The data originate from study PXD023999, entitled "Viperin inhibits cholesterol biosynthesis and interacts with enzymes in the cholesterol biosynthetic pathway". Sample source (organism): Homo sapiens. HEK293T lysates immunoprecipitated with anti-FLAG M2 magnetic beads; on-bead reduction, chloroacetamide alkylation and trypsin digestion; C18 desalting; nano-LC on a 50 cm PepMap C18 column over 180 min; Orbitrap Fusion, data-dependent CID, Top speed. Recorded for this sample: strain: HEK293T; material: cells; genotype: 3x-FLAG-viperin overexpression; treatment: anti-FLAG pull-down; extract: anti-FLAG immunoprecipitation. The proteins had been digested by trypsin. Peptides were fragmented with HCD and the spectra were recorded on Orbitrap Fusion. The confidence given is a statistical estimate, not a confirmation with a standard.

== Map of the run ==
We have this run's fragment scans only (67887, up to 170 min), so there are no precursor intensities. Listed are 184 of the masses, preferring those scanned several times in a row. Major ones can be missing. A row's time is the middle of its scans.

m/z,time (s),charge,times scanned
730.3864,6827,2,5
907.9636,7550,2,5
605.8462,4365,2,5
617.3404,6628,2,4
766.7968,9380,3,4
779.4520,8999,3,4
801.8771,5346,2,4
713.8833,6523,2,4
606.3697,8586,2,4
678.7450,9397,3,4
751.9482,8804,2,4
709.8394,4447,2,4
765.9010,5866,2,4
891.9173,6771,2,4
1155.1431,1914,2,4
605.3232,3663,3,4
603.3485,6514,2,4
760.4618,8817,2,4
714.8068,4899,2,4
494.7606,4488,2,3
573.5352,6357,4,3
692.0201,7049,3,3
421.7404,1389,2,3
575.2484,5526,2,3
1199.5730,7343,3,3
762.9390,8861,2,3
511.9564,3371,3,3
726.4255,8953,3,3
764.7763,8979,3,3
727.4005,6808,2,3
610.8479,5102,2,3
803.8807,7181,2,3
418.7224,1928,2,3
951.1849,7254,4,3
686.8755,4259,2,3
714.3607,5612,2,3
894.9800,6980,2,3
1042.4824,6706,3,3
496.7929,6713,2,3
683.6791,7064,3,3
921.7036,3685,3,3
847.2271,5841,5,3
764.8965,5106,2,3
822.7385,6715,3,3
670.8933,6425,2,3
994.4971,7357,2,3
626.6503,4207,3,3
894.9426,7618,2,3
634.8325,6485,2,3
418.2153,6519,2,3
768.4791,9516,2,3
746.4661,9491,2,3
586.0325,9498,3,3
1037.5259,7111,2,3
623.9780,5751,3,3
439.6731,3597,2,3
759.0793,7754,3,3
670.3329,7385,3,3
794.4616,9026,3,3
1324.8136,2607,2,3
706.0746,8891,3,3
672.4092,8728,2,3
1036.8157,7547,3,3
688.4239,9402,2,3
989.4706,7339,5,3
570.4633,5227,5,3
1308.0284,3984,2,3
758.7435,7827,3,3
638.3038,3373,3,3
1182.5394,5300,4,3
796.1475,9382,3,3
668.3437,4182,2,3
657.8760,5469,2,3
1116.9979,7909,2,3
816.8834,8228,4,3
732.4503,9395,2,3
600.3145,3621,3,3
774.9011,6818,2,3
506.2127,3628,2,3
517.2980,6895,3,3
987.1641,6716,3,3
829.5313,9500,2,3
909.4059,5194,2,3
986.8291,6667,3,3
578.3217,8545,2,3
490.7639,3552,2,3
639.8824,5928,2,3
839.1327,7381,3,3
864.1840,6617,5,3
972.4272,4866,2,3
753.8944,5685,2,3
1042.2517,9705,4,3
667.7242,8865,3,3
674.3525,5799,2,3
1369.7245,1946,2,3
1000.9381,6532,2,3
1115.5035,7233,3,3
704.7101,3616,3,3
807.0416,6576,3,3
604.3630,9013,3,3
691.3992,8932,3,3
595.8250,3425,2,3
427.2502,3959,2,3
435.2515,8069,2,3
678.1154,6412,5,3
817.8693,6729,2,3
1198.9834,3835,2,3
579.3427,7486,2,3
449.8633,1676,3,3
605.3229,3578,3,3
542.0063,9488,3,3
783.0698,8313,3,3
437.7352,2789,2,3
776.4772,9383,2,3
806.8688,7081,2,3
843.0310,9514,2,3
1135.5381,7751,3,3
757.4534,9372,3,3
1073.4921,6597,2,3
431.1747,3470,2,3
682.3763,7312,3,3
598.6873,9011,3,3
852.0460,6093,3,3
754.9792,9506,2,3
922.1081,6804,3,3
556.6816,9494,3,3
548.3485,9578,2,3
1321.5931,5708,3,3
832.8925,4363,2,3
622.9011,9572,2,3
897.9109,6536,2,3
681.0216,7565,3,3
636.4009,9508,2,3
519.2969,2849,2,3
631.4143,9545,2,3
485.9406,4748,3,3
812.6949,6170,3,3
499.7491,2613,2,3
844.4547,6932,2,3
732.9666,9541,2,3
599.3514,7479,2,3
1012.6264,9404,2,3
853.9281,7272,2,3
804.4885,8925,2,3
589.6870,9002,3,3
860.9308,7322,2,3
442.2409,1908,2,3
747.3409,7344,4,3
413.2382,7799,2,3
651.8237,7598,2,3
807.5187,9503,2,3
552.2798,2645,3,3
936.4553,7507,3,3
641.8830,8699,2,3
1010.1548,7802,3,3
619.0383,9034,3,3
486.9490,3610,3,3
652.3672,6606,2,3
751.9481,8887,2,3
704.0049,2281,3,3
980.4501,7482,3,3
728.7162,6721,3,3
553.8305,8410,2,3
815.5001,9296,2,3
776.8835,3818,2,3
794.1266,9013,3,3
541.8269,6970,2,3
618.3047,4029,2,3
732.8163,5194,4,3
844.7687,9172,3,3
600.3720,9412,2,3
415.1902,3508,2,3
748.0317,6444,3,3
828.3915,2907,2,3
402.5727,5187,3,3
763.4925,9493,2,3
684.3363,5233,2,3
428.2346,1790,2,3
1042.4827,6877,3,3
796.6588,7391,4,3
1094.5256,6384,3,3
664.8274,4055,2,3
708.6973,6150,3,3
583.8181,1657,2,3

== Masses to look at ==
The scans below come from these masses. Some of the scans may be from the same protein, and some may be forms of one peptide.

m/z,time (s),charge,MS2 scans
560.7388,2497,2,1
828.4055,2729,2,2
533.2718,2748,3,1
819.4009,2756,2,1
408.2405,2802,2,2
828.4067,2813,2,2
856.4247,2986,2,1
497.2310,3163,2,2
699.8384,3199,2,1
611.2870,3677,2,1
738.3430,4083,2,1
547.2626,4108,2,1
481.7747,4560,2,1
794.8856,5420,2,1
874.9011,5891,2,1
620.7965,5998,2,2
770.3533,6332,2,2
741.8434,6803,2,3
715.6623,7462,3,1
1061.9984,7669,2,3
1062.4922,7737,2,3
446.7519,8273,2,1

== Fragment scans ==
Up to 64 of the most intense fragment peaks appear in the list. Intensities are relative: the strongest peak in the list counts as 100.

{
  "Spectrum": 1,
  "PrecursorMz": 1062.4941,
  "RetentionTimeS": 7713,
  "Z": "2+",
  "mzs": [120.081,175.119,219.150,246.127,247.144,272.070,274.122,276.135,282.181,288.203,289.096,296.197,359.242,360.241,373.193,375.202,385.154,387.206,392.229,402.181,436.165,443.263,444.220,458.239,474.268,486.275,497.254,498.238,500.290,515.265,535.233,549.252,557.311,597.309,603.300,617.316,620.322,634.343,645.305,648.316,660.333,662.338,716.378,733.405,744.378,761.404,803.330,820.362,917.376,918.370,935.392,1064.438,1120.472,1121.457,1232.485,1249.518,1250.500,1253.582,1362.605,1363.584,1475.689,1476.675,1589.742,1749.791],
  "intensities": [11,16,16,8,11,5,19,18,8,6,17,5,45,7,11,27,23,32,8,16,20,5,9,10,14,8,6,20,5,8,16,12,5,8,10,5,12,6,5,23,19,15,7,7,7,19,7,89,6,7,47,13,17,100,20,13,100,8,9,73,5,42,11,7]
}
Assigned peaks:
  175.119 y1 +R
  288.203 y2 +L
  359.242 y3 +A
  474.268 y4 +D
  660.333 y6 +GE
  820.362 y7 +C(cam)
  935.392 y8 +N(deam)
  1064.438 y9 +E
  1121.457 y10 +G
  1250.500 y11 +E
  1363.584 y12 +I
  1476.675 y13 +L
  1589.742 y14 +L
  1749.791 y15 +C(cam)
  247.144 b2 +VF
  375.202 b3 +Q
  535.233 b4 +C(cam)
  648.316 b5 +L
  761.404 b6 +L
  803.330 y7-17
  917.376 y8-18
  918.370 y8-17
  1232.485 y11-18
  744.378 b6-17
  219.150 a2
  620.322 a5
  733.405 a6
  246.127 C(cam)L-28 internal
  274.122 C(cam)L internal
  276.135 FQ internal
  289.096 QC(cam) internal
  387.206 C(cam)LL internal
  402.181 QC(cam)L internal
  436.165 FQC(cam) internal
  500.290 C(cam)LLI internal
  515.265 QC(cam)LL internal
  549.252 FQC(cam)L internal
  120.081 imm F
Candidates, best first:
1. VFQC(cam)LLIEGEN(deam)C(cam)GEDALR [0.99]
From: S-adenosylmethionine-dependent nucleotide dehydratase RSAD2 (RSAD2, Q8WXG1)

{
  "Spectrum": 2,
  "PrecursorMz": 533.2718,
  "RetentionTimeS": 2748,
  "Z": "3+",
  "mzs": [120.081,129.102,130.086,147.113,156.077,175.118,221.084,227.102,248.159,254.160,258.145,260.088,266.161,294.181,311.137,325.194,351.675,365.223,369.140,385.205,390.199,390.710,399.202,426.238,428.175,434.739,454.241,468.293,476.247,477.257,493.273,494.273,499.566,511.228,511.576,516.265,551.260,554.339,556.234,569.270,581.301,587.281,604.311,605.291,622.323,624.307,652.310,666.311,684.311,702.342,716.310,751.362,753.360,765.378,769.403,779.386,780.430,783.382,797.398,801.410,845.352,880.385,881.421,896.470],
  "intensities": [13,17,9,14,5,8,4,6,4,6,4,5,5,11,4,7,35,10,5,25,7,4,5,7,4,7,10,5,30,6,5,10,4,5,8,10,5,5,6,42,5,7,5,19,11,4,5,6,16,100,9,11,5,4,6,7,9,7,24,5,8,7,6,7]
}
Assigned peaks:
  147.113 y1 +K
  476.247 y4 +SNQ
  605.291 y5 +E
  702.342 y6 +P
  351.675 y6(2+)
  801.410 y7 +V
  266.161 b2 +HK
  494.273 b4 +EV
  581.301 b5 +S
  684.311 b6 +C
  797.398 b7 +L
  399.202 b7(2+)
  896.470 b8 +V
  129.102 y1-18
  130.086 y1-17
  258.145 y2-17
  587.281 y5-18
  779.386 b7-18
  390.199 b7-18(2+)
  769.403 a7
  227.102 PE internal
  428.175 PESN internal
  556.234 PESNQ internal
Candidates, best first:
1. HKEVSCLVPESNQK [0.99]
From: S-adenosylmethionine-dependent nucleotide dehydratase RSAD2 (RSAD2, Q8WXG1)

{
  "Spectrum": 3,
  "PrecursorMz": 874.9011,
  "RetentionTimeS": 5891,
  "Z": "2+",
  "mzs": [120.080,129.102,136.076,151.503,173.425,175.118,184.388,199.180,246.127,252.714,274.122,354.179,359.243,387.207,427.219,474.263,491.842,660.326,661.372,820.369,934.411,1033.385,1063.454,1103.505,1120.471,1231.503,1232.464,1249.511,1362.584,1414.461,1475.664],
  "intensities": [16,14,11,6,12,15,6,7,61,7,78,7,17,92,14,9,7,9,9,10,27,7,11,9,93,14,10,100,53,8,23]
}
Relative to scan 1, this peptide measures about 375.19 Da lighter. Recurring here: that scan's y1, y3, y4, y6 and y7.
Assigned peaks:
  175.118 y1 +R
  359.243 y3 +AL
  474.263 y4 +D
  660.326 y6 +GE
  820.369 y7 +C(cam)
  934.411 y8 +N
  1063.454 y9 +E
  1120.471 y10 +G
  1249.511 y11 +E
  1362.584 y12 +I
  1475.664 y13 +L
  274.122 b2 +C(cam)L
  387.207 b3 +L
  1231.503 y11-18
  1232.464 y11-17
  246.127 a2
Candidates, best first:
1. C(cam)LLIEGENC(cam)GEDALR [0.99]
From: S-adenosylmethionine-dependent nucleotide dehydratase RSAD2 (RSAD2, Q8WXG1)

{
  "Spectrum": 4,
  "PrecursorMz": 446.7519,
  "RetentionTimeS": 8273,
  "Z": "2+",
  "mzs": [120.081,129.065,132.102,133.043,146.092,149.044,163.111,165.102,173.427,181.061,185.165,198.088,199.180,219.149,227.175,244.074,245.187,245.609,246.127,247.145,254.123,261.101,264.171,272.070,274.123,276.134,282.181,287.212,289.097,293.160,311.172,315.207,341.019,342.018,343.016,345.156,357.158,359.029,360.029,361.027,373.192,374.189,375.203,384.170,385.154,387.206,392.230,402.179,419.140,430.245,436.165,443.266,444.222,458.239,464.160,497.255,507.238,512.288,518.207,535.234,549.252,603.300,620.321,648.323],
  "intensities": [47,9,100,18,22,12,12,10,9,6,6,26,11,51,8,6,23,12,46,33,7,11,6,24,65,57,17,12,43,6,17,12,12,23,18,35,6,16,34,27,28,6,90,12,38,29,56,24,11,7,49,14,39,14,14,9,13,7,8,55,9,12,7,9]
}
Relative to scan 1, the neutral mass is about 1231.48 Da lighter. Shared peaks include that scan's b2, b3, b4 and b5. Moved by the same mass: scan 1's y12 to 132.102 (y1 here), y13 to 245.187 (y2 here).
Assigned peaks:
  132.102 y1 +I
  245.187 y2 +L
  247.145 b2 +VF
  375.203 b3 +Q
  535.234 b4 +C(cam)
  648.323 b5 +L
  227.175 y2-18
  518.207 b4-17
  219.149 a2
  507.238 a4
  620.321 a5
  387.206 C(cam)LL internal
  402.179 QC(cam)L internal
  436.165 FQC(cam) internal
  549.252 FQC(cam)L internal
  120.081 imm F
  133.043 imm C(cam)
Candidates, best first:
1. VFQC(cam)LLI [0.95]
From: S-adenosylmethionine-dependent nucleotide dehydratase RSAD2 (RSAD2, Q8WXG1)

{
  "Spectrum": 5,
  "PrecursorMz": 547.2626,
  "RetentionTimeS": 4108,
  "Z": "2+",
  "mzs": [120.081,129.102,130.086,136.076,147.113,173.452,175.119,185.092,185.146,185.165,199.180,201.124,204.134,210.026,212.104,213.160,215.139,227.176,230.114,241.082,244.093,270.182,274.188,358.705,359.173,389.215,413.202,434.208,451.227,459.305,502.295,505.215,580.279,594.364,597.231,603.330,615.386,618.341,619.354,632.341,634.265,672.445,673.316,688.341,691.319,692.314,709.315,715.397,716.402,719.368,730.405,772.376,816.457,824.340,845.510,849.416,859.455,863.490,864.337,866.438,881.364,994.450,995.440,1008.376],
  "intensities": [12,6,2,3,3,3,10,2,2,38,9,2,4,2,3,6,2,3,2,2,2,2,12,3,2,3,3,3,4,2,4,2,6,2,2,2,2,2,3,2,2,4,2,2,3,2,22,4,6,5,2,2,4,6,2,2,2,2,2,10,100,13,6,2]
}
Assigned peaks:
  175.119 y1 +R
  451.227 y3 +FE
  580.279 y4 +E
  709.315 y5 +E
  824.340 y6 +D
  881.364 y7 +G
  994.450 y8 +I
  213.160 b2 +VI
  270.182 b3 +G
  434.208 y3-17
  864.337 y7-17
  185.165 a2
  120.081 imm F
Candidates, best first:
1. VIGDEEFER [0.99]
From: S-adenosylmethionine-dependent nucleotide dehydratase RSAD2 (RSAD2, Q8WXG1)

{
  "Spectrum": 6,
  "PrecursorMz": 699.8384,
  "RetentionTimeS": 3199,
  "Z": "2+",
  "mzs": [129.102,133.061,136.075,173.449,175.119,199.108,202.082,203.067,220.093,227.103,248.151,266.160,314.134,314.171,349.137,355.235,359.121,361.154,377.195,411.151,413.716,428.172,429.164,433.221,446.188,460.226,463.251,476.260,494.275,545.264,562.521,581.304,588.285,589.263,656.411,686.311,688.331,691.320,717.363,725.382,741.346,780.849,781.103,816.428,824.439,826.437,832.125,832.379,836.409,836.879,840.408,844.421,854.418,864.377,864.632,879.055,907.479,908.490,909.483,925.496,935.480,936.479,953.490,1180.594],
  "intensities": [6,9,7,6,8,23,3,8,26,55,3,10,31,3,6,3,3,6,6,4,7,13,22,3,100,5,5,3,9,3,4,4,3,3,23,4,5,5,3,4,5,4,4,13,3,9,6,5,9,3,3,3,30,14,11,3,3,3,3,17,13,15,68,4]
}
Relative to scan 2, this peptide measures about 199.13 Da lighter. The peaks in common include that scan's b2, b4 and b5.
Assigned peaks:
  133.061 y1 +N
  220.093 y2 +S
  349.137 y3 +E
  446.188 y4 +P
  545.264 y5 +V
  266.160 b2 +HK
  494.275 b4 +EV
  581.304 b5 +S
  854.418 b7 +C(cam)L
  953.490 b8 +V
  202.082 y2-18
  203.067 y2-17
  428.172 y4-18
  429.164 y4-17
  248.151 b2-18
  377.195 b3-18
  476.260 b4-18
  836.409 b7-18
  935.480 b8-18
  925.496 a8
  691.320 prec-17(2+)
  199.108 PE-28 internal
  227.103 PE internal
  314.134 PES internal
  361.154 SC(cam)L internal
  460.226 VSC(cam)L internal
  936.479 b8-18 13C
Candidates, best first:
1. HKEVSC(cam)LVPESN [0.99]
From: S-adenosylmethionine-dependent nucleotide dehydratase RSAD2 (RSAD2, Q8WXG1)

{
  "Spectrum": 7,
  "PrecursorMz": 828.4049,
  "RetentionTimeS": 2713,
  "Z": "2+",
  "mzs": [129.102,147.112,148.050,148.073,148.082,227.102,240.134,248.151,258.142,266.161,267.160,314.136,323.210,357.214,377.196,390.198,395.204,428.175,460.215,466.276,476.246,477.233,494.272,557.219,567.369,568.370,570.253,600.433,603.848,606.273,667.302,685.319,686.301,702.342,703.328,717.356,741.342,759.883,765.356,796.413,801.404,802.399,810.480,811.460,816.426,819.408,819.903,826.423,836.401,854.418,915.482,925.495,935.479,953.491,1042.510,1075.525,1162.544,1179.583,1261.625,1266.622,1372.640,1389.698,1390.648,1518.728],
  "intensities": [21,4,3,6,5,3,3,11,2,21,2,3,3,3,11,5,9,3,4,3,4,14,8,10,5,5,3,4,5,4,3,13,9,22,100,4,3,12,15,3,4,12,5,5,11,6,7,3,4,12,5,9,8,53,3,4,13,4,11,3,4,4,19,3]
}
Compared with scan 2, the neutral mass is about 58.00 Da heavier. Shared peaks include that scan's b2, b4 and y1.
Assigned peaks:
  147.112 y1 +K
  390.198 y3 +NQ(deam)
  477.233 y4 +S
  606.273 y5 +E
  703.328 y6 +P
  802.399 y7 +V
  915.482 y8 +L
  1075.525 y9 +C(cam)
  1162.544 y10 +S
  1261.625 y11 +V
  1390.648 y12 +E
  1518.728 y13 +K
  759.883 y13(2+)
  266.161 b2 +HK
  395.204 b3 +E
  494.272 b4 +V
  741.342 b6 +SC(cam)
  854.418 b7 +L
  953.491 b8 +V
  1179.583 b10 +PE
  1266.622 b11 +S
  129.102 y1-18
  685.319 y6-18
  686.301 y6-17
  1372.640 y12-18
  248.151 b2-18
  377.196 b3-18
  836.401 b7-18
  935.479 b8-18
  466.276 a4
  826.423 a7
  925.495 a8
  819.408 prec-18(2+)
  819.903 prec-17(2+)
  227.102 PE internal
  314.136 PES internal
  357.214 KEV internal
  428.175 PESN internal
  557.219 PESNQ(deam) internal
Candidates, best first:
1. HKEVSC(cam)LVPESNQ(deam)K [0.85]
2. HKEVSC(cam)LVPESN(deam)QK [0.10]
From: S-adenosylmethionine-dependent nucleotide dehydratase RSAD2 (RSAD2, Q8WXG1)

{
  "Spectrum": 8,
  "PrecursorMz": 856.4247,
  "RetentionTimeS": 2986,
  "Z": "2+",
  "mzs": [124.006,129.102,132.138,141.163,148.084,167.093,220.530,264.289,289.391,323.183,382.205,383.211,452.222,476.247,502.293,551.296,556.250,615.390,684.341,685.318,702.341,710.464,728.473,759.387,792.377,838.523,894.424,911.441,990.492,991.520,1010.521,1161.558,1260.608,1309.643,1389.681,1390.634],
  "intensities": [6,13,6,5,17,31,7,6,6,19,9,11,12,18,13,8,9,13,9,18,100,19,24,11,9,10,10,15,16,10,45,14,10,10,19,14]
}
Relative to scan 2, this peptide measures about 114.04 Da heavier. Recurring here: scan 2's y4 and y6. Shifted by that mass: scan 2's b7 to 911.441, b8 to 1010.521.
Assigned peaks:
  476.247 y4
  702.341 y6 +PE
  1161.558 y10
  1389.681 y12 +EV
  759.387 y13(2+) +K
  323.183 b2 +(cam)-HK
  452.222 b3 +E
  551.296 b4 +V
  911.441 b7 +SC(cam)L
  1010.521 b8 +V
  129.102 y1-18
  684.341 y6-18
  685.318 y6-17
  894.424 b7-17
  167.093 a1
Candidates, best first:
1. (cam)-HKEVSC(cam)LVPESNQK [0.90]
From: S-adenosylmethionine-dependent nucleotide dehydratase RSAD2 (RSAD2, Q8WXG1)

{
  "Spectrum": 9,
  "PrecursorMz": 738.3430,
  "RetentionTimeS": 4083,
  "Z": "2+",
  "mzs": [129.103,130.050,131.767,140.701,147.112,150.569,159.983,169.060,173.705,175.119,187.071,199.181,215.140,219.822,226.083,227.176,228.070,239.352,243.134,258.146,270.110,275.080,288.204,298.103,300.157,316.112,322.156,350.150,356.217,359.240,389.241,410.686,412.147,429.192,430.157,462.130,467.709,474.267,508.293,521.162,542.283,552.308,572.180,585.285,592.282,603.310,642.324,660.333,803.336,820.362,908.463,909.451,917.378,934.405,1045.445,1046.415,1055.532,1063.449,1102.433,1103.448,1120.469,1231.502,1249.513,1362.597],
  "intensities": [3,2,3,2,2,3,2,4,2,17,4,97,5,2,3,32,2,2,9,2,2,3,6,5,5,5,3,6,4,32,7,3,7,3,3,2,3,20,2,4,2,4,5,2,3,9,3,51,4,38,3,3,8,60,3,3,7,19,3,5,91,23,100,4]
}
Compared with scan 3, the neutral mass is about 273.12 Da lighter. The peaks in common include scan 3's y4, y6, y7, y8, y9, y10, y11 and y12.
Assigned peaks:
  175.119 y1 +R
  288.204 y2 +L
  359.240 y3 +A
  474.267 y4 +D
  603.310 y5 +E
  660.333 y6 +G
  820.362 y7 +C(cam)
  410.686 y7(2+)
  934.405 y8 +N
  467.709 y8(2+)
  1063.449 y9 +E
  1120.469 y10 +G
  1249.513 y11 +E
  1362.597 y12 +I
  227.176 b2 +LI
  356.217 b3 +E
  542.283 b5 +GE
  642.324 y6-18
  322.156 y6-17(2+)
  803.336 y7-17
  917.378 y8-17
  1045.445 y9-18
  1046.415 y9-17
  1103.448 y10-17
  1231.502 y11-18
  199.181 a2
  169.060 EG-18 internal
  187.071 EG internal
  215.140 IE-28 internal
  243.134 IE internal
  275.080 NC(cam) internal
  298.103 EGE-18 internal
  300.157 IEG internal
  316.112 EGE internal
  430.157 EGEN internal
  462.130 C(cam)GED internal
Candidates, best first:
1. LIEGENC(cam)GEDALR [0.99]
From: S-adenosylmethionine-dependent nucleotide dehydratase RSAD2 (RSAD2, Q8WXG1)

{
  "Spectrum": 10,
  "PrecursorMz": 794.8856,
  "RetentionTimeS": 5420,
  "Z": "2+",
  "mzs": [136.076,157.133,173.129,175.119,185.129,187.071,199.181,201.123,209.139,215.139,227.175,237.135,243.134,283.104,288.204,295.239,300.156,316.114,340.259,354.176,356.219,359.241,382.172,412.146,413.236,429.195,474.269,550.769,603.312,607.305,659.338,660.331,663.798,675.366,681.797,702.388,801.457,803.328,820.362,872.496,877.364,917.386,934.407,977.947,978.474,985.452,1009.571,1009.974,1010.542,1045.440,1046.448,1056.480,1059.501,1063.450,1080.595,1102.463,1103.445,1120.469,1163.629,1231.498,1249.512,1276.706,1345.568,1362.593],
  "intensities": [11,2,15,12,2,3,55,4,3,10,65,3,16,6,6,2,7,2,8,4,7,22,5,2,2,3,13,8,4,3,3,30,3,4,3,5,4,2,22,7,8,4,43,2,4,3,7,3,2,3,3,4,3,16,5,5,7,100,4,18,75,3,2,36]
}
Relative to scan 9, the neutral mass is about 113.09 Da heavier. Shared peaks include that scan's y5, y6, y7, y8, y9, y10, y11 and y12.
Assigned peaks:
  175.119 y1 +R
  288.204 y2 +L
  359.241 y3 +A
  474.269 y4 +D
  603.312 y5 +E
  660.331 y6 +G
  820.362 y7 +C(cam)
  934.407 y8 +N
  1063.450 y9 +E
  1120.469 y10 +G
  1249.512 y11 +E
  1362.593 y12 +I
  681.797 y12(2+)
  227.175 b2 +LL
  340.259 b3 +I
  803.328 y7-17
  917.386 y8-17
  1045.440 y9-18
  1102.463 y10-18
  1103.445 y10-17
  1231.498 y11-18
  1345.568 y12-17
  199.181 a2
  157.133 AL-28 internal
  185.129 AL internal
  187.071 EG internal
  215.139 IE-28 internal
  243.134 IE internal
  300.156 IEG internal
  316.114 EGE internal
  356.219 LIE internal
  413.236 LIEG internal
  429.195 IEGE internal
  1046.448 y9-18 13C
Candidates, best first:
1. LLIEGENC(cam)GEDALR [0.99]
From: S-adenosylmethionine-dependent nucleotide dehydratase RSAD2 (RSAD2, Q8WXG1)

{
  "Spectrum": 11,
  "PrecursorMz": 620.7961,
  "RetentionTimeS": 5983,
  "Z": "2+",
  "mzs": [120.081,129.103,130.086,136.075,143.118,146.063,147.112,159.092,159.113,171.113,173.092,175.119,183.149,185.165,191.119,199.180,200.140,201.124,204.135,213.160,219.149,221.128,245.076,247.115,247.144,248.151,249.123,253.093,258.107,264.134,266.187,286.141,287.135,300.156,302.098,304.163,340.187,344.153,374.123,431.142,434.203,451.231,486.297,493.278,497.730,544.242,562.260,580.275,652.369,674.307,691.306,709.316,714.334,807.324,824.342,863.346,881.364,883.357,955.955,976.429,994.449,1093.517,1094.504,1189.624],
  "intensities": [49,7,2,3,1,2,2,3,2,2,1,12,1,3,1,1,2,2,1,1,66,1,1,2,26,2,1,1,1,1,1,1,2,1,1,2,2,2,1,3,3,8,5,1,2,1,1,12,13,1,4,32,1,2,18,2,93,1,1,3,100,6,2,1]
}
Compared with scan 5, this peptide measures about 147.07 Da heavier. The peaks in common include that scan's y1, y3, y4, y5, y6, y7 and y8.
Assigned peaks:
  175.119 y1 +R
  304.163 y2 +E
  451.231 y3 +F
  580.275 y4 +E
  709.316 y5 +E
  824.342 y6 +D
  881.364 y7 +G
  994.449 y8 +I
  497.730 y8(2+)
  1093.517 y9 +V
  247.144 b2 +FV
  287.135 y2-17
  434.203 y3-17
  562.260 y4-18
  691.306 y5-18
  807.324 y6-17
  863.346 y7-18
  976.429 y8-18
  219.149 a2
  143.118 IG-28 internal
  171.113 IG internal
  185.165 VI-28 internal
  213.160 VI internal
  245.076 DE internal
  286.141 IGD internal
  302.098 GDE internal
  374.123 DEE internal
  431.142 GDEE internal
  120.081 imm F
Candidates, best first:
1. FVIGDEEFER [0.99]
From: S-adenosylmethionine-dependent nucleotide dehydratase RSAD2 (RSAD2, Q8WXG1)

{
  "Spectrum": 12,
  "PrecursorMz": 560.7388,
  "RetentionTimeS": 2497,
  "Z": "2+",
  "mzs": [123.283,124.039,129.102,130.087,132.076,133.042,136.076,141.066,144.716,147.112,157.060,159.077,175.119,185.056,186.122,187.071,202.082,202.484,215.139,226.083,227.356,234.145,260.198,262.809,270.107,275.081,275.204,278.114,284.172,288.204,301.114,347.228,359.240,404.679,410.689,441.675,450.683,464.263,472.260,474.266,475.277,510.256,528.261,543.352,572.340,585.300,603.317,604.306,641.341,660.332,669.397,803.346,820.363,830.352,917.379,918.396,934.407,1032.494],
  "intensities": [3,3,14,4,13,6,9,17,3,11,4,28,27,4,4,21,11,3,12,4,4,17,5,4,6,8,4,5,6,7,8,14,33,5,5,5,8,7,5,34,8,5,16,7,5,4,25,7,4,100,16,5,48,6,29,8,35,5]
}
Against scan 9, this peptide measures about 355.21 Da lighter. The peaks in common include scan 9's y2, y3, y4, y5, y6, y7, y7(2+) and y8. Moved by the same mass: that scan's b5 to 187.071 (b2 here).
Assigned peaks:
  175.119 y1 +R
  288.204 y2 +L
  359.240 y3 +A
  474.266 y4 +D
  603.317 y5 +E
  660.332 y6 +G
  820.363 y7 +C(cam)
  410.689 y7(2+)
  934.407 y8 +N
  187.071 b2 +GE
  301.114 b3 +N
  585.300 y5-18
  917.379 y8-17
  159.077 a2
  275.081 NC(cam) internal
  133.042 imm C(cam)
Candidates, best first:
1. GENC(cam)GEDALR [0.99]
From: S-adenosylmethionine-dependent nucleotide dehydratase RSAD2 (RSAD2, Q8WXG1)

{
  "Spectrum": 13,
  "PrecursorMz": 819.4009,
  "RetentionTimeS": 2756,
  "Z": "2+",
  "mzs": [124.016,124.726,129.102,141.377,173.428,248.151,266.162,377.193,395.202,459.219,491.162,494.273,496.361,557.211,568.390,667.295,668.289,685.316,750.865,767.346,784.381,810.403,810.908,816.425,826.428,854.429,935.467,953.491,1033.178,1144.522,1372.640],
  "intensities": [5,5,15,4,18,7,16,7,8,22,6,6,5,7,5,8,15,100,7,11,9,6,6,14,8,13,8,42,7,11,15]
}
Assigned peaks:
  459.219 y4
  685.316 y6 +PE
  784.381 y7 +V
  1144.522 y10 +SC(cam)L
  1372.640 y12 +EV
  750.865 y13(2+) +K
  266.162 b2 +HK
  395.202 b3 +E
  494.273 b4 +V
  854.429 b7 +SC(cam)L
  953.491 b8 +V
  129.102 y1-18
  667.295 y6-18
  668.289 y6-17
  767.346 y7-17
  248.151 b2-18
  377.193 b3-18
  935.467 b8-18
  826.428 a7
  810.403 prec-18(2+)
  810.908 prec-18(2+) 13C
Candidates, best first:
1. HKEVSC(cam)LVPESN(-nh3)QK [0.50]
2. HKEVSC(cam)LVPESNQ(-nh3)K [0.25]
3. another sequence or form [0.25]
From: S-adenosylmethionine-dependent nucleotide dehydratase RSAD2 (RSAD2, Q8WXG1), if the peptide is right

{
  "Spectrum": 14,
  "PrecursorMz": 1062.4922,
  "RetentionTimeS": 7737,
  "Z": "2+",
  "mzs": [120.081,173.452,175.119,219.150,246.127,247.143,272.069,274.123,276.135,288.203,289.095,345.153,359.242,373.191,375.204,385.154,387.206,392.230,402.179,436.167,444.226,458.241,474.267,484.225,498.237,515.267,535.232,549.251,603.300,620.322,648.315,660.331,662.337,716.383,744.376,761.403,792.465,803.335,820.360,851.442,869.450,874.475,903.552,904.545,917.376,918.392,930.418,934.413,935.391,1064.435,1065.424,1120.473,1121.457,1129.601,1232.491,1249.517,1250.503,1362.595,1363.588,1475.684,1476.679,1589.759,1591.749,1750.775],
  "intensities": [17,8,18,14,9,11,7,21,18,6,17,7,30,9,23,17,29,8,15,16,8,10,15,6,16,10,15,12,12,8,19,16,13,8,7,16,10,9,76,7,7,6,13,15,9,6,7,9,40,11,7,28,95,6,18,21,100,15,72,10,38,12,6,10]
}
The same precursor as scan 1 and at about the same time. The peaks in common include that scan's y7, y8, y9, y10, y11, y12, y13 and y14.
Assigned peaks:
  175.119 y1 +R
  288.203 y2 +L
  359.242 y3 +A
  474.267 y4 +D
  603.300 y5 +E
  660.331 y6 +G
  820.360 y7 +C(cam)
  935.391 y8 +N(deam)
  1064.435 y9 +E
  1121.457 y10 +G
  1250.503 y11 +E
  1363.588 y12 +I
  1476.679 y13 +L
  1589.759 y14 +L
  247.143 b2 +VF
  375.204 b3 +Q
  535.232 b4 +C(cam)
  648.315 b5 +L
  761.403 b6 +L
  874.475 b7 +I
  803.335 y7-17
  917.376 y8-18
  1232.491 y11-18
  930.418 y16-18(2+)
  744.376 b6-17
  219.150 a2
  620.322 a5
  246.127 C(cam)L-28 internal
  274.123 C(cam)L internal
  276.135 FQ internal
  289.095 QC(cam) internal
  387.206 C(cam)LL internal
  402.179 QC(cam)L internal
  436.167 FQC(cam) internal
  515.267 QC(cam)LL internal
  549.251 FQC(cam)L internal
  120.081 imm F
Candidates, best first:
1. VFQC(cam)LLIEGEN(deam)C(cam)GEDALR [0.99]
From: S-adenosylmethionine-dependent nucleotide dehydratase RSAD2 (RSAD2, Q8WXG1)

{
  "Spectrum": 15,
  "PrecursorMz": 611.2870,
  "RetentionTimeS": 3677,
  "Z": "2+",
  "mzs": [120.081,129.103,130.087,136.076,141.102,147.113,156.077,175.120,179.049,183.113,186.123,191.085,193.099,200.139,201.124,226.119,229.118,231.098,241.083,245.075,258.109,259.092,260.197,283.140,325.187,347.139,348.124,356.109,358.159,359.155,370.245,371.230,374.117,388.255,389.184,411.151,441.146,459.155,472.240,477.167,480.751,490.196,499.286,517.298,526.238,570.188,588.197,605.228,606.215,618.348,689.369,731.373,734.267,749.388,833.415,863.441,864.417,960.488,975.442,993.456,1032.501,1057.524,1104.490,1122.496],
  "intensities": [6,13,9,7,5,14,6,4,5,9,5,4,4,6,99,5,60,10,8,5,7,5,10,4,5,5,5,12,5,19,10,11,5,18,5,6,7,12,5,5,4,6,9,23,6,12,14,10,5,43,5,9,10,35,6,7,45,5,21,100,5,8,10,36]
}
Assigned peaks:
  147.113 y1 +K
  260.197 y2 +I
  388.255 y3 +Q
  517.298 y4 +E
  618.348 y5 +T
  749.388 y6 +M
  864.417 y7 +D
  993.456 y8 +E
  1122.496 y9 +E
  229.118 b2 +VE
  358.159 b3 +E
  129.103 y1-18
  130.087 y1-17
  370.245 y3-18
  371.230 y3-17
  499.286 y4-18
  731.373 y6-18
  975.442 y8-18
  1104.490 y9-18
  201.124 a2
  231.098 TE internal
  241.083 EE-18 internal
  245.075 ED internal
  258.109 EQ internal
  259.092 EE internal
  348.124 DMT internal
  356.109 EED-18 internal
  359.155 TEQ internal
  374.117 EED internal
  472.240 TEQI internal
  477.167 EDMT internal
  490.196 MTEQ internal
Candidates, best first:
1. VEEDMTEQIK [0.99]
From: S-adenosylmethionine-dependent nucleotide dehydratase RSAD2 (RSAD2, Q8WXG1)

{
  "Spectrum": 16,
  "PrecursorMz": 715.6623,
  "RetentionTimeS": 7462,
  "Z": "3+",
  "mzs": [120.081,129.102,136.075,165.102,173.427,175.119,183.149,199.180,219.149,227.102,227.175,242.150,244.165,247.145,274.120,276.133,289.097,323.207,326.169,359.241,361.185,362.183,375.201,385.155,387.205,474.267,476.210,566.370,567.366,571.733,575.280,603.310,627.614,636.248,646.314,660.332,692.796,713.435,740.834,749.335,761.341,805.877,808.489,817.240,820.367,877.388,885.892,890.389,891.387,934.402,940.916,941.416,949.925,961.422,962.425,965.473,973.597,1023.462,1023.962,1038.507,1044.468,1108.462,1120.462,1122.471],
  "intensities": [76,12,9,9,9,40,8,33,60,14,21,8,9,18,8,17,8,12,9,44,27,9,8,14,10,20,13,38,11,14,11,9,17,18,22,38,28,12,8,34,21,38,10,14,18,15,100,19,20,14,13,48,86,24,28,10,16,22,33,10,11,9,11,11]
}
Against scan 1, this peptide measures about 20.99 Da heavier. Shared peaks include scan 1's b2, b3, y1, y3, y4, y6 and y7.
Assigned peaks:
  175.119 y1 +R
  359.241 y3 +AL
  474.267 y4 +D
  603.310 y5 +E
  660.332 y6 +G
  820.367 y7 +C(cam)
  934.402 y8 +N
  571.733 y10(2+) +GE(na)
  636.248 y11(2+) +E
  692.796 y12(2+) +I
  749.335 y13(2+) +L
  805.877 y14(2+) +L
  885.892 y15(2+) +C(cam)
  949.925 y16(2+) +Q
  1023.462 y17(2+) +F
  247.145 b2 +VF
  375.201 b3 +Q
  740.834 y13-17(2+)
  877.388 y15-17(2+)
  940.916 y16-18(2+)
  941.416 y16-17(2+)
  219.149 a2
  199.180 LL-28 internal
  227.175 LL internal
  274.120 C(cam)L internal
  276.133 FQ internal
  289.097 QC(cam) internal
  387.205 C(cam)LL internal
  120.081 imm F
  1023.962 y17(2+) 13C
Candidates, best first:
1. VFQC(cam)LLIEGENC(cam)GEDALR with a sodium ion in place of a proton (+21.982 Da); the site is not settled [0.90]
From: S-adenosylmethionine-dependent nucleotide dehydratase RSAD2 (RSAD2, Q8WXG1)

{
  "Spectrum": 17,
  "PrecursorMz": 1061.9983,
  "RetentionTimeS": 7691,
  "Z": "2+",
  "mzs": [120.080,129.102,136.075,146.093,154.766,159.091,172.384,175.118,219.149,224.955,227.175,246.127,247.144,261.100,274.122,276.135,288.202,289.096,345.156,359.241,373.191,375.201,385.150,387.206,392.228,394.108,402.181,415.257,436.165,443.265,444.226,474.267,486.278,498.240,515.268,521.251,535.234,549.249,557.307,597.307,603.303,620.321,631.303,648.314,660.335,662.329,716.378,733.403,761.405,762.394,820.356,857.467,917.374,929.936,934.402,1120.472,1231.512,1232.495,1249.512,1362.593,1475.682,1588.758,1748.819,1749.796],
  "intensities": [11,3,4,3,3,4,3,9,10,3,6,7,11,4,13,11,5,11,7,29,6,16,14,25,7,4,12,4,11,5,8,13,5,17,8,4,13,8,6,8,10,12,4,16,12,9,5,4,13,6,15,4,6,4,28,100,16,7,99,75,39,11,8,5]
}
Compared with scan 14, this peptide measures about 0.99 Da lighter. The peaks in common include that scan's b6, y1, y2, y3, y4, y5, y6 and y7. Shifted by that mass: scan 14's y8 to 934.402, y10 to 1120.472, y11 to 1249.512, y12 to 1362.593, y13 to 1475.682.
Assigned peaks:
  175.118 y1 +R
  288.202 y2 +L
  359.241 y3 +A
  474.267 y4 +D
  603.303 y5 +E
  660.335 y6 +G
  820.356 y7 +C(cam)
  934.402 y8 +N
  1120.472 y10 +GE
  1249.512 y11 +E
  1362.593 y12 +I
  1475.682 y13 +L
  1588.758 y14 +L
  1748.819 y15 +C(cam)
  247.144 b2 +VF
  375.201 b3 +Q
  535.234 b4 +C(cam)
  648.314 b5 +L
  761.405 b6 +L
  917.374 y8-17
  1231.512 y11-18
  1232.495 y11-17
  929.936 y16-18(2+)
  631.303 b5-17
  857.467 b7-17
  219.149 a2
  620.321 a5
  733.403 a6
  227.175 LL internal
  246.127 C(cam)L-28 internal
  261.100 QC(cam)-28 internal
  274.122 C(cam)L internal
  276.135 FQ internal
  289.096 QC(cam) internal
  387.206 C(cam)LL internal
  402.181 QC(cam)L internal
  436.165 FQC(cam) internal
  515.268 QC(cam)LL internal
  549.249 FQC(cam)L internal
  120.080 imm F
Candidates, best first:
1. VFQC(cam)LLIEGENC(cam)GEDALR [0.99]
From: S-adenosylmethionine-dependent nucleotide dehydratase RSAD2 (RSAD2, Q8WXG1)

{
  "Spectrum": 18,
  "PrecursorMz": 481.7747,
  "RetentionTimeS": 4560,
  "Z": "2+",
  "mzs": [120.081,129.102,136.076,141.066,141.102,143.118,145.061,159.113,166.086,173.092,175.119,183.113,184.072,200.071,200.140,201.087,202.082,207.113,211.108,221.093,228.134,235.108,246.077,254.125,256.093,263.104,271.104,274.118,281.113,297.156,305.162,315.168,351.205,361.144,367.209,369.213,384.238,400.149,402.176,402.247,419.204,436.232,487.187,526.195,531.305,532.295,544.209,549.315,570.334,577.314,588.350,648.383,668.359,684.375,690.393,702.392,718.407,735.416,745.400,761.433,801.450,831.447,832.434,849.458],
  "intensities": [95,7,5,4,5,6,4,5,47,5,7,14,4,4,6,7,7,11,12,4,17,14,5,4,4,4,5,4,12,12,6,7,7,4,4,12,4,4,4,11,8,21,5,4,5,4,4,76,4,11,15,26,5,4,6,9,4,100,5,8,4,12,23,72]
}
Assigned peaks:
  166.086 y1 +F
  436.232 y3 +NR
  549.315 y4 +I
  648.383 y5 +V
  735.416 y6 +S
  849.458 y7 +N
  228.134 b2 +IN
  315.168 b3 +S
  305.162 y2-17
  419.204 y3-17
  531.305 y4-18
  831.447 y7-18
  832.434 y7-17
  211.108 b2-17
  297.156 b3-18
  200.140 a2
  184.072 NS-18 internal
  202.082 NS internal
  384.238 INR internal
  120.081 imm F
Candidates, best first:
1. INSVINRF [0.99]
From: S-adenosylmethionine-dependent nucleotide dehydratase RSAD2 (RSAD2, Q8WXG1)

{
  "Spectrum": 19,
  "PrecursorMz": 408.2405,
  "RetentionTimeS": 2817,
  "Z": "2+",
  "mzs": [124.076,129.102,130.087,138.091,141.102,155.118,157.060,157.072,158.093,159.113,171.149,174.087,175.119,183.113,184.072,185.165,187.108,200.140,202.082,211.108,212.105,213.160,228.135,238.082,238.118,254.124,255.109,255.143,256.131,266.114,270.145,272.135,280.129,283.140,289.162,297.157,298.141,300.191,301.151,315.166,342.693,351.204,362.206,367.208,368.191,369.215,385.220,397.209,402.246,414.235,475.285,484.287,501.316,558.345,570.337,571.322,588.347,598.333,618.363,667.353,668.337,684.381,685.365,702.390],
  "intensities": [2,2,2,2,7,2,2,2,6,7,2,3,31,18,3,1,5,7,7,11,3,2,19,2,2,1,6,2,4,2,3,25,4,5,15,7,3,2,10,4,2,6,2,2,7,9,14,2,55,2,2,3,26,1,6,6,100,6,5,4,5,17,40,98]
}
Compared with scan 18, this peptide measures about 147.07 Da lighter. Recurring here: that scan's b2 and b3. Shifted by that mass: that scan's y3 to 289.162 (y2 here), y4 to 402.246 (y3 here), y5 to 501.316 (y4 here), y6 to 588.347 (y5 here), y7 to 702.390 (y6 here).
Assigned peaks:
  175.119 y1 +R
  289.162 y2 +N
  402.246 y3 +I
  501.316 y4 +V
  588.347 y5 +S
  702.390 y6 +N
  228.135 b2 +IN
  315.166 b3 +S
  414.235 b4 +V
  158.093 y1-17
  272.135 y2-17
  385.220 y3-17
  484.287 y4-17
  570.337 y5-18
  571.322 y5-17
  684.381 y6-18
  685.365 y6-17
  342.693 y6-18(2+)
  211.108 b2-17
  297.157 b3-18
  298.141 b3-17
  397.209 b4-17
  200.140 a2
  159.113 SV-28 internal
  174.087 NS-28 internal
  184.072 NS-18 internal
  185.165 VI-28 internal
  187.108 SV internal
  202.082 NS internal
  213.160 VI internal
  283.140 NSV-18 internal
  300.191 SVI internal
  301.151 NSV internal
Candidates, best first:
1. INSVINR [0.99]
From: S-adenosylmethionine-dependent nucleotide dehydratase RSAD2 (RSAD2, Q8WXG1)

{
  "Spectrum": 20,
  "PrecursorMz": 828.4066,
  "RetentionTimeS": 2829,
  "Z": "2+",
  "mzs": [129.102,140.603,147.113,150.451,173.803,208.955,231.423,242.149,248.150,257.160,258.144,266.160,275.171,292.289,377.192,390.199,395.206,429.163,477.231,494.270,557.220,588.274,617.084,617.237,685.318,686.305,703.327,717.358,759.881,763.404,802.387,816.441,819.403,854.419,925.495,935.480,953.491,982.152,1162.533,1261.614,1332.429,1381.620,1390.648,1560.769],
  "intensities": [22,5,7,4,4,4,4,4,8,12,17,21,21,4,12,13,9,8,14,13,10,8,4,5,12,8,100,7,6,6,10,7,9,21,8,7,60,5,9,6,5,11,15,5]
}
Same precursor as scan 7, but 2 min later. A modification may sit on another residue here, which would move the fragments between the two sites. Recurring here: that scan's y3, y4, y6, y7, y10, y11, y12 and y13(2+).
Assigned peaks:
  147.113 y1 +K
  275.171 y2 +Q
  390.199 y3 +N(deam)
  477.231 y4 +S
  703.327 y6 +PE
  802.387 y7 +V
  1162.533 y10 +SC(cam)L
  1261.614 y11 +V
  1390.648 y12 +E
  759.881 y13(2+) +K
  266.160 b2 +HK
  395.206 b3 +E
  494.270 b4 +V
  854.419 b7 +SC(cam)L
  953.491 b8 +V
  1381.620 b12
  129.102 y1-18
  257.160 y2-18
  258.144 y2-17
  685.318 y6-18
  686.305 y6-17
  248.150 b2-18
  377.192 b3-18
  935.480 b8-18
  925.495 a8
  819.403 prec-18(2+)
  429.163 PESN(deam) internal
  557.220 PESN(deam)Q internal
Candidates, best first:
1. HKEVSC(cam)LVPESN(deam)QK [0.99]
From: S-adenosylmethionine-dependent nucleotide dehydratase RSAD2 (RSAD2, Q8WXG1)

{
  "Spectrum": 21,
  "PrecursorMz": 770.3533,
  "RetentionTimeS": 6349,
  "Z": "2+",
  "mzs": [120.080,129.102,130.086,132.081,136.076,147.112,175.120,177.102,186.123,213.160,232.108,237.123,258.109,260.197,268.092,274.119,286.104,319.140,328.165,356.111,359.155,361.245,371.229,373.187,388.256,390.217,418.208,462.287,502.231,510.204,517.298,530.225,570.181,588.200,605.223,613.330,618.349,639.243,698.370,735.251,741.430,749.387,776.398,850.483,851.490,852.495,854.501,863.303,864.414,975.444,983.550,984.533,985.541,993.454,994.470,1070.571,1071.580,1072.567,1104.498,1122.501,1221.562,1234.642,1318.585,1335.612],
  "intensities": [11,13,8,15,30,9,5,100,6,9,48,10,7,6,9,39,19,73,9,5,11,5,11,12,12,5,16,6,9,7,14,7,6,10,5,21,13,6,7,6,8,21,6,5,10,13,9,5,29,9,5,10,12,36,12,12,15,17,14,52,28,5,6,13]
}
Relative to scan 15, this peptide measures about 318.13 Da heavier. Shared peaks include scan 15's y2, y3, y4, y5, y6, y7, y8 and y9.
Assigned peaks:
  147.112 y1 +K
  260.197 y2 +I
  388.256 y3 +Q
  517.298 y4 +E
  618.349 y5 +T
  749.387 y6 +M
  864.414 y7 +D
  993.454 y8 +E
  1122.501 y9 +E
  1221.562 y10 +V
  1335.612 y11 +N
  319.140 b2 +(cam)-FN
  418.208 b3 +V
  129.102 y1-18
  130.086 y1-17
  371.229 y3-17
  975.444 y8-18
  1104.498 y9-18
  1318.585 y11-17
  530.225 b4-17
  177.102 a1
  390.217 a3
  258.109 EQ internal
  359.155 TEQ internal
  120.080 imm F
Candidates, best first:
1. (cam)-FNVEEDMTEQIK [0.85]
2. another sequence or form [0.15]
From: S-adenosylmethionine-dependent nucleotide dehydratase RSAD2 (RSAD2, Q8WXG1)

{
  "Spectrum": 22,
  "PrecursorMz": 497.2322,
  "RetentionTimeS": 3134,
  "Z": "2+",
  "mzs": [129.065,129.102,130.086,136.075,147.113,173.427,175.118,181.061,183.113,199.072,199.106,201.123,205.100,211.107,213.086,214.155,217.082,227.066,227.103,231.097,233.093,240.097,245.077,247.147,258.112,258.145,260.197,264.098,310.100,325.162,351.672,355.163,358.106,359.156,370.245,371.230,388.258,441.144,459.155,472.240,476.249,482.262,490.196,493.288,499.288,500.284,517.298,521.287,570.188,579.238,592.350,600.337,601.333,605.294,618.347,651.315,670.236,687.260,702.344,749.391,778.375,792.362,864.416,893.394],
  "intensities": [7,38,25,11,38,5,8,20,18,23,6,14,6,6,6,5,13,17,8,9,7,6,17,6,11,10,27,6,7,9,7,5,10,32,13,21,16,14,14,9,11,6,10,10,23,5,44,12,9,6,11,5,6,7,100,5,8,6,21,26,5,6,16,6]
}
Against scan 15, the neutral mass is about 228.11 Da lighter. The peaks in common include that scan's y1, y2, y3, y4, y5, y6 and y7.
Assigned peaks:
  147.113 y1 +K
  260.197 y2 +I
  388.258 y3 +Q
  517.298 y4 +E
  618.347 y5 +T
  749.391 y6 +M
  864.416 y7 +D
  245.077 b2 +ED
  129.102 y1-18
  130.086 y1-17
  370.245 y3-18
  371.230 y3-17
  499.288 y4-18
  600.337 y5-18
  227.066 b2-18
  358.106 b3-18
  459.155 b4-18
  217.082 a2
  205.100 MT-28 internal
  213.086 TE-18 internal
  231.097 TE internal
  233.093 MT internal
  359.156 TEQ internal
  472.240 TEQI internal
  490.196 MTEQ internal
Candidates, best first:
1. EDMTEQIK [0.99]
From: S-adenosylmethionine-dependent nucleotide dehydratase RSAD2 (RSAD2, Q8WXG1)

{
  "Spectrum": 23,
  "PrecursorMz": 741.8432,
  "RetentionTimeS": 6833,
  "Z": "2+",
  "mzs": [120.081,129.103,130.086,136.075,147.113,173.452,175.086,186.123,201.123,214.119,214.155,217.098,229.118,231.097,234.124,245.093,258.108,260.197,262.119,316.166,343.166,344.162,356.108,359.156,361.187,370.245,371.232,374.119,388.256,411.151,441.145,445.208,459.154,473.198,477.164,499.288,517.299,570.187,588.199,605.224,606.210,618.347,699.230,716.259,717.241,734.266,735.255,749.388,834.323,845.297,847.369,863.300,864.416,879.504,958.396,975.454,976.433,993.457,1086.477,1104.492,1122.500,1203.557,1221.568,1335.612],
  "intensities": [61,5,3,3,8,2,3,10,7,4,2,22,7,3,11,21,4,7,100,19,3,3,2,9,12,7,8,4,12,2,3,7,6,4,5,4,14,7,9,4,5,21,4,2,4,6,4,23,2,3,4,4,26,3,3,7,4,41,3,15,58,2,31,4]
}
Relative to scan 21, this peptide measures about 57.02 Da lighter. Recurring here: that scan's y4, y5, y6, y7, y8, y9, y10 and y11. Moved by the same mass: that scan's b2 to 262.119, b3 to 361.187.
Assigned peaks:
  147.113 y1 +K
  260.197 y2 +I
  388.256 y3 +Q
  517.299 y4 +E
  618.347 y5 +T
  749.388 y6 +M
  864.416 y7 +D
  993.457 y8 +E
  1122.500 y9 +E
  1221.568 y10 +V
  1335.612 y11 +N
  262.119 b2 +FN
  361.187 b3 +V
  129.103 y1-18
  130.086 y1-17
  370.245 y3-18
  371.232 y3-17
  499.288 y4-18
  975.454 y8-18
  976.433 y8-17
  1104.492 y9-18
  1203.557 y10-18
  245.093 b2-17
  344.162 b3-17
  234.124 a2
  186.123 NV-28 internal
  201.123 VE-28 internal
  214.119 NV internal
  229.118 VE internal
  231.097 TE internal
  258.108 EQ internal
  356.108 EED-18 internal
  359.156 TEQ internal
  374.119 EED internal
  477.164 EDMT internal
  120.081 imm F
Candidates, best first:
1. FNVEEDMTEQIK [0.99]
From: S-adenosylmethionine-dependent nucleotide dehydratase RSAD2 (RSAD2, Q8WXG1)

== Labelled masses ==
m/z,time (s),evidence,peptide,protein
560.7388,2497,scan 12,GENC(cam)GEDALR,RSAD2
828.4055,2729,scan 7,HKEVSC(cam)LVPESNQ(deam)K (site uncertain),RSAD2
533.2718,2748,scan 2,HKEVSCLVPESNQK,RSAD2
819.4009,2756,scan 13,HKEVSC(cam)LVPESN(-nh3)QK (only a guess),"RSAD2, if the peptide is right"
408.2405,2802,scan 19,INSVINR,RSAD2
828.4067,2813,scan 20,HKEVSC(cam)LVPESN(deam)QK,RSAD2
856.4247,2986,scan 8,(cam)-HKEVSC(cam)LVPESNQK,RSAD2
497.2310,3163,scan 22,EDMTEQIK,RSAD2
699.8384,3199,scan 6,HKEVSC(cam)LVPESN,RSAD2
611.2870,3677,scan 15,VEEDMTEQIK,RSAD2
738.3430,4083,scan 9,LIEGENC(cam)GEDALR,RSAD2
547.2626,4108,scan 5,VIGDEEFER,RSAD2
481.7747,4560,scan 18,INSVINRF,RSAD2
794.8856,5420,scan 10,LLIEGENC(cam)GEDALR,RSAD2
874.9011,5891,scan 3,C(cam)LLIEGENC(cam)GEDALR,RSAD2
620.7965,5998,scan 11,FVIGDEEFER,RSAD2
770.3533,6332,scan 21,(cam)-FNVEEDMTEQIK,RSAD2
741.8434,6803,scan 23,FNVEEDMTEQIK,RSAD2
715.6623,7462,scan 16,VFQC(cam)LLIEGENC(cam)GEDALR with a sodium ion in place of a proton (+21.982 Da) (unlocalised),RSAD2
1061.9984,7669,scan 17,VFQC(cam)LLIEGENC(cam)GEDALR,RSAD2
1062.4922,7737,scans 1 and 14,VFQC(cam)LLIEGEN(deam)C(cam)GEDALR,RSAD2
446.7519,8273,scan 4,VFQC(cam)LLI,RSAD2

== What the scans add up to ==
- Scans 1, 2, 3, 4, 5, 6, 7, 8, 9, 10, 11, 12, 14, 15, 16, 17, 18, 19, 20, 21, 22 and 23: 15 peptides of S-adenosylmethionine-dependent nucleotide dehydratase RSAD2 (RSAD2, Q8WXG1). These scans cover residues 220-238, 247-264, 269-278 and 283-296 of its 361 residues. Scan 13 may belong here too.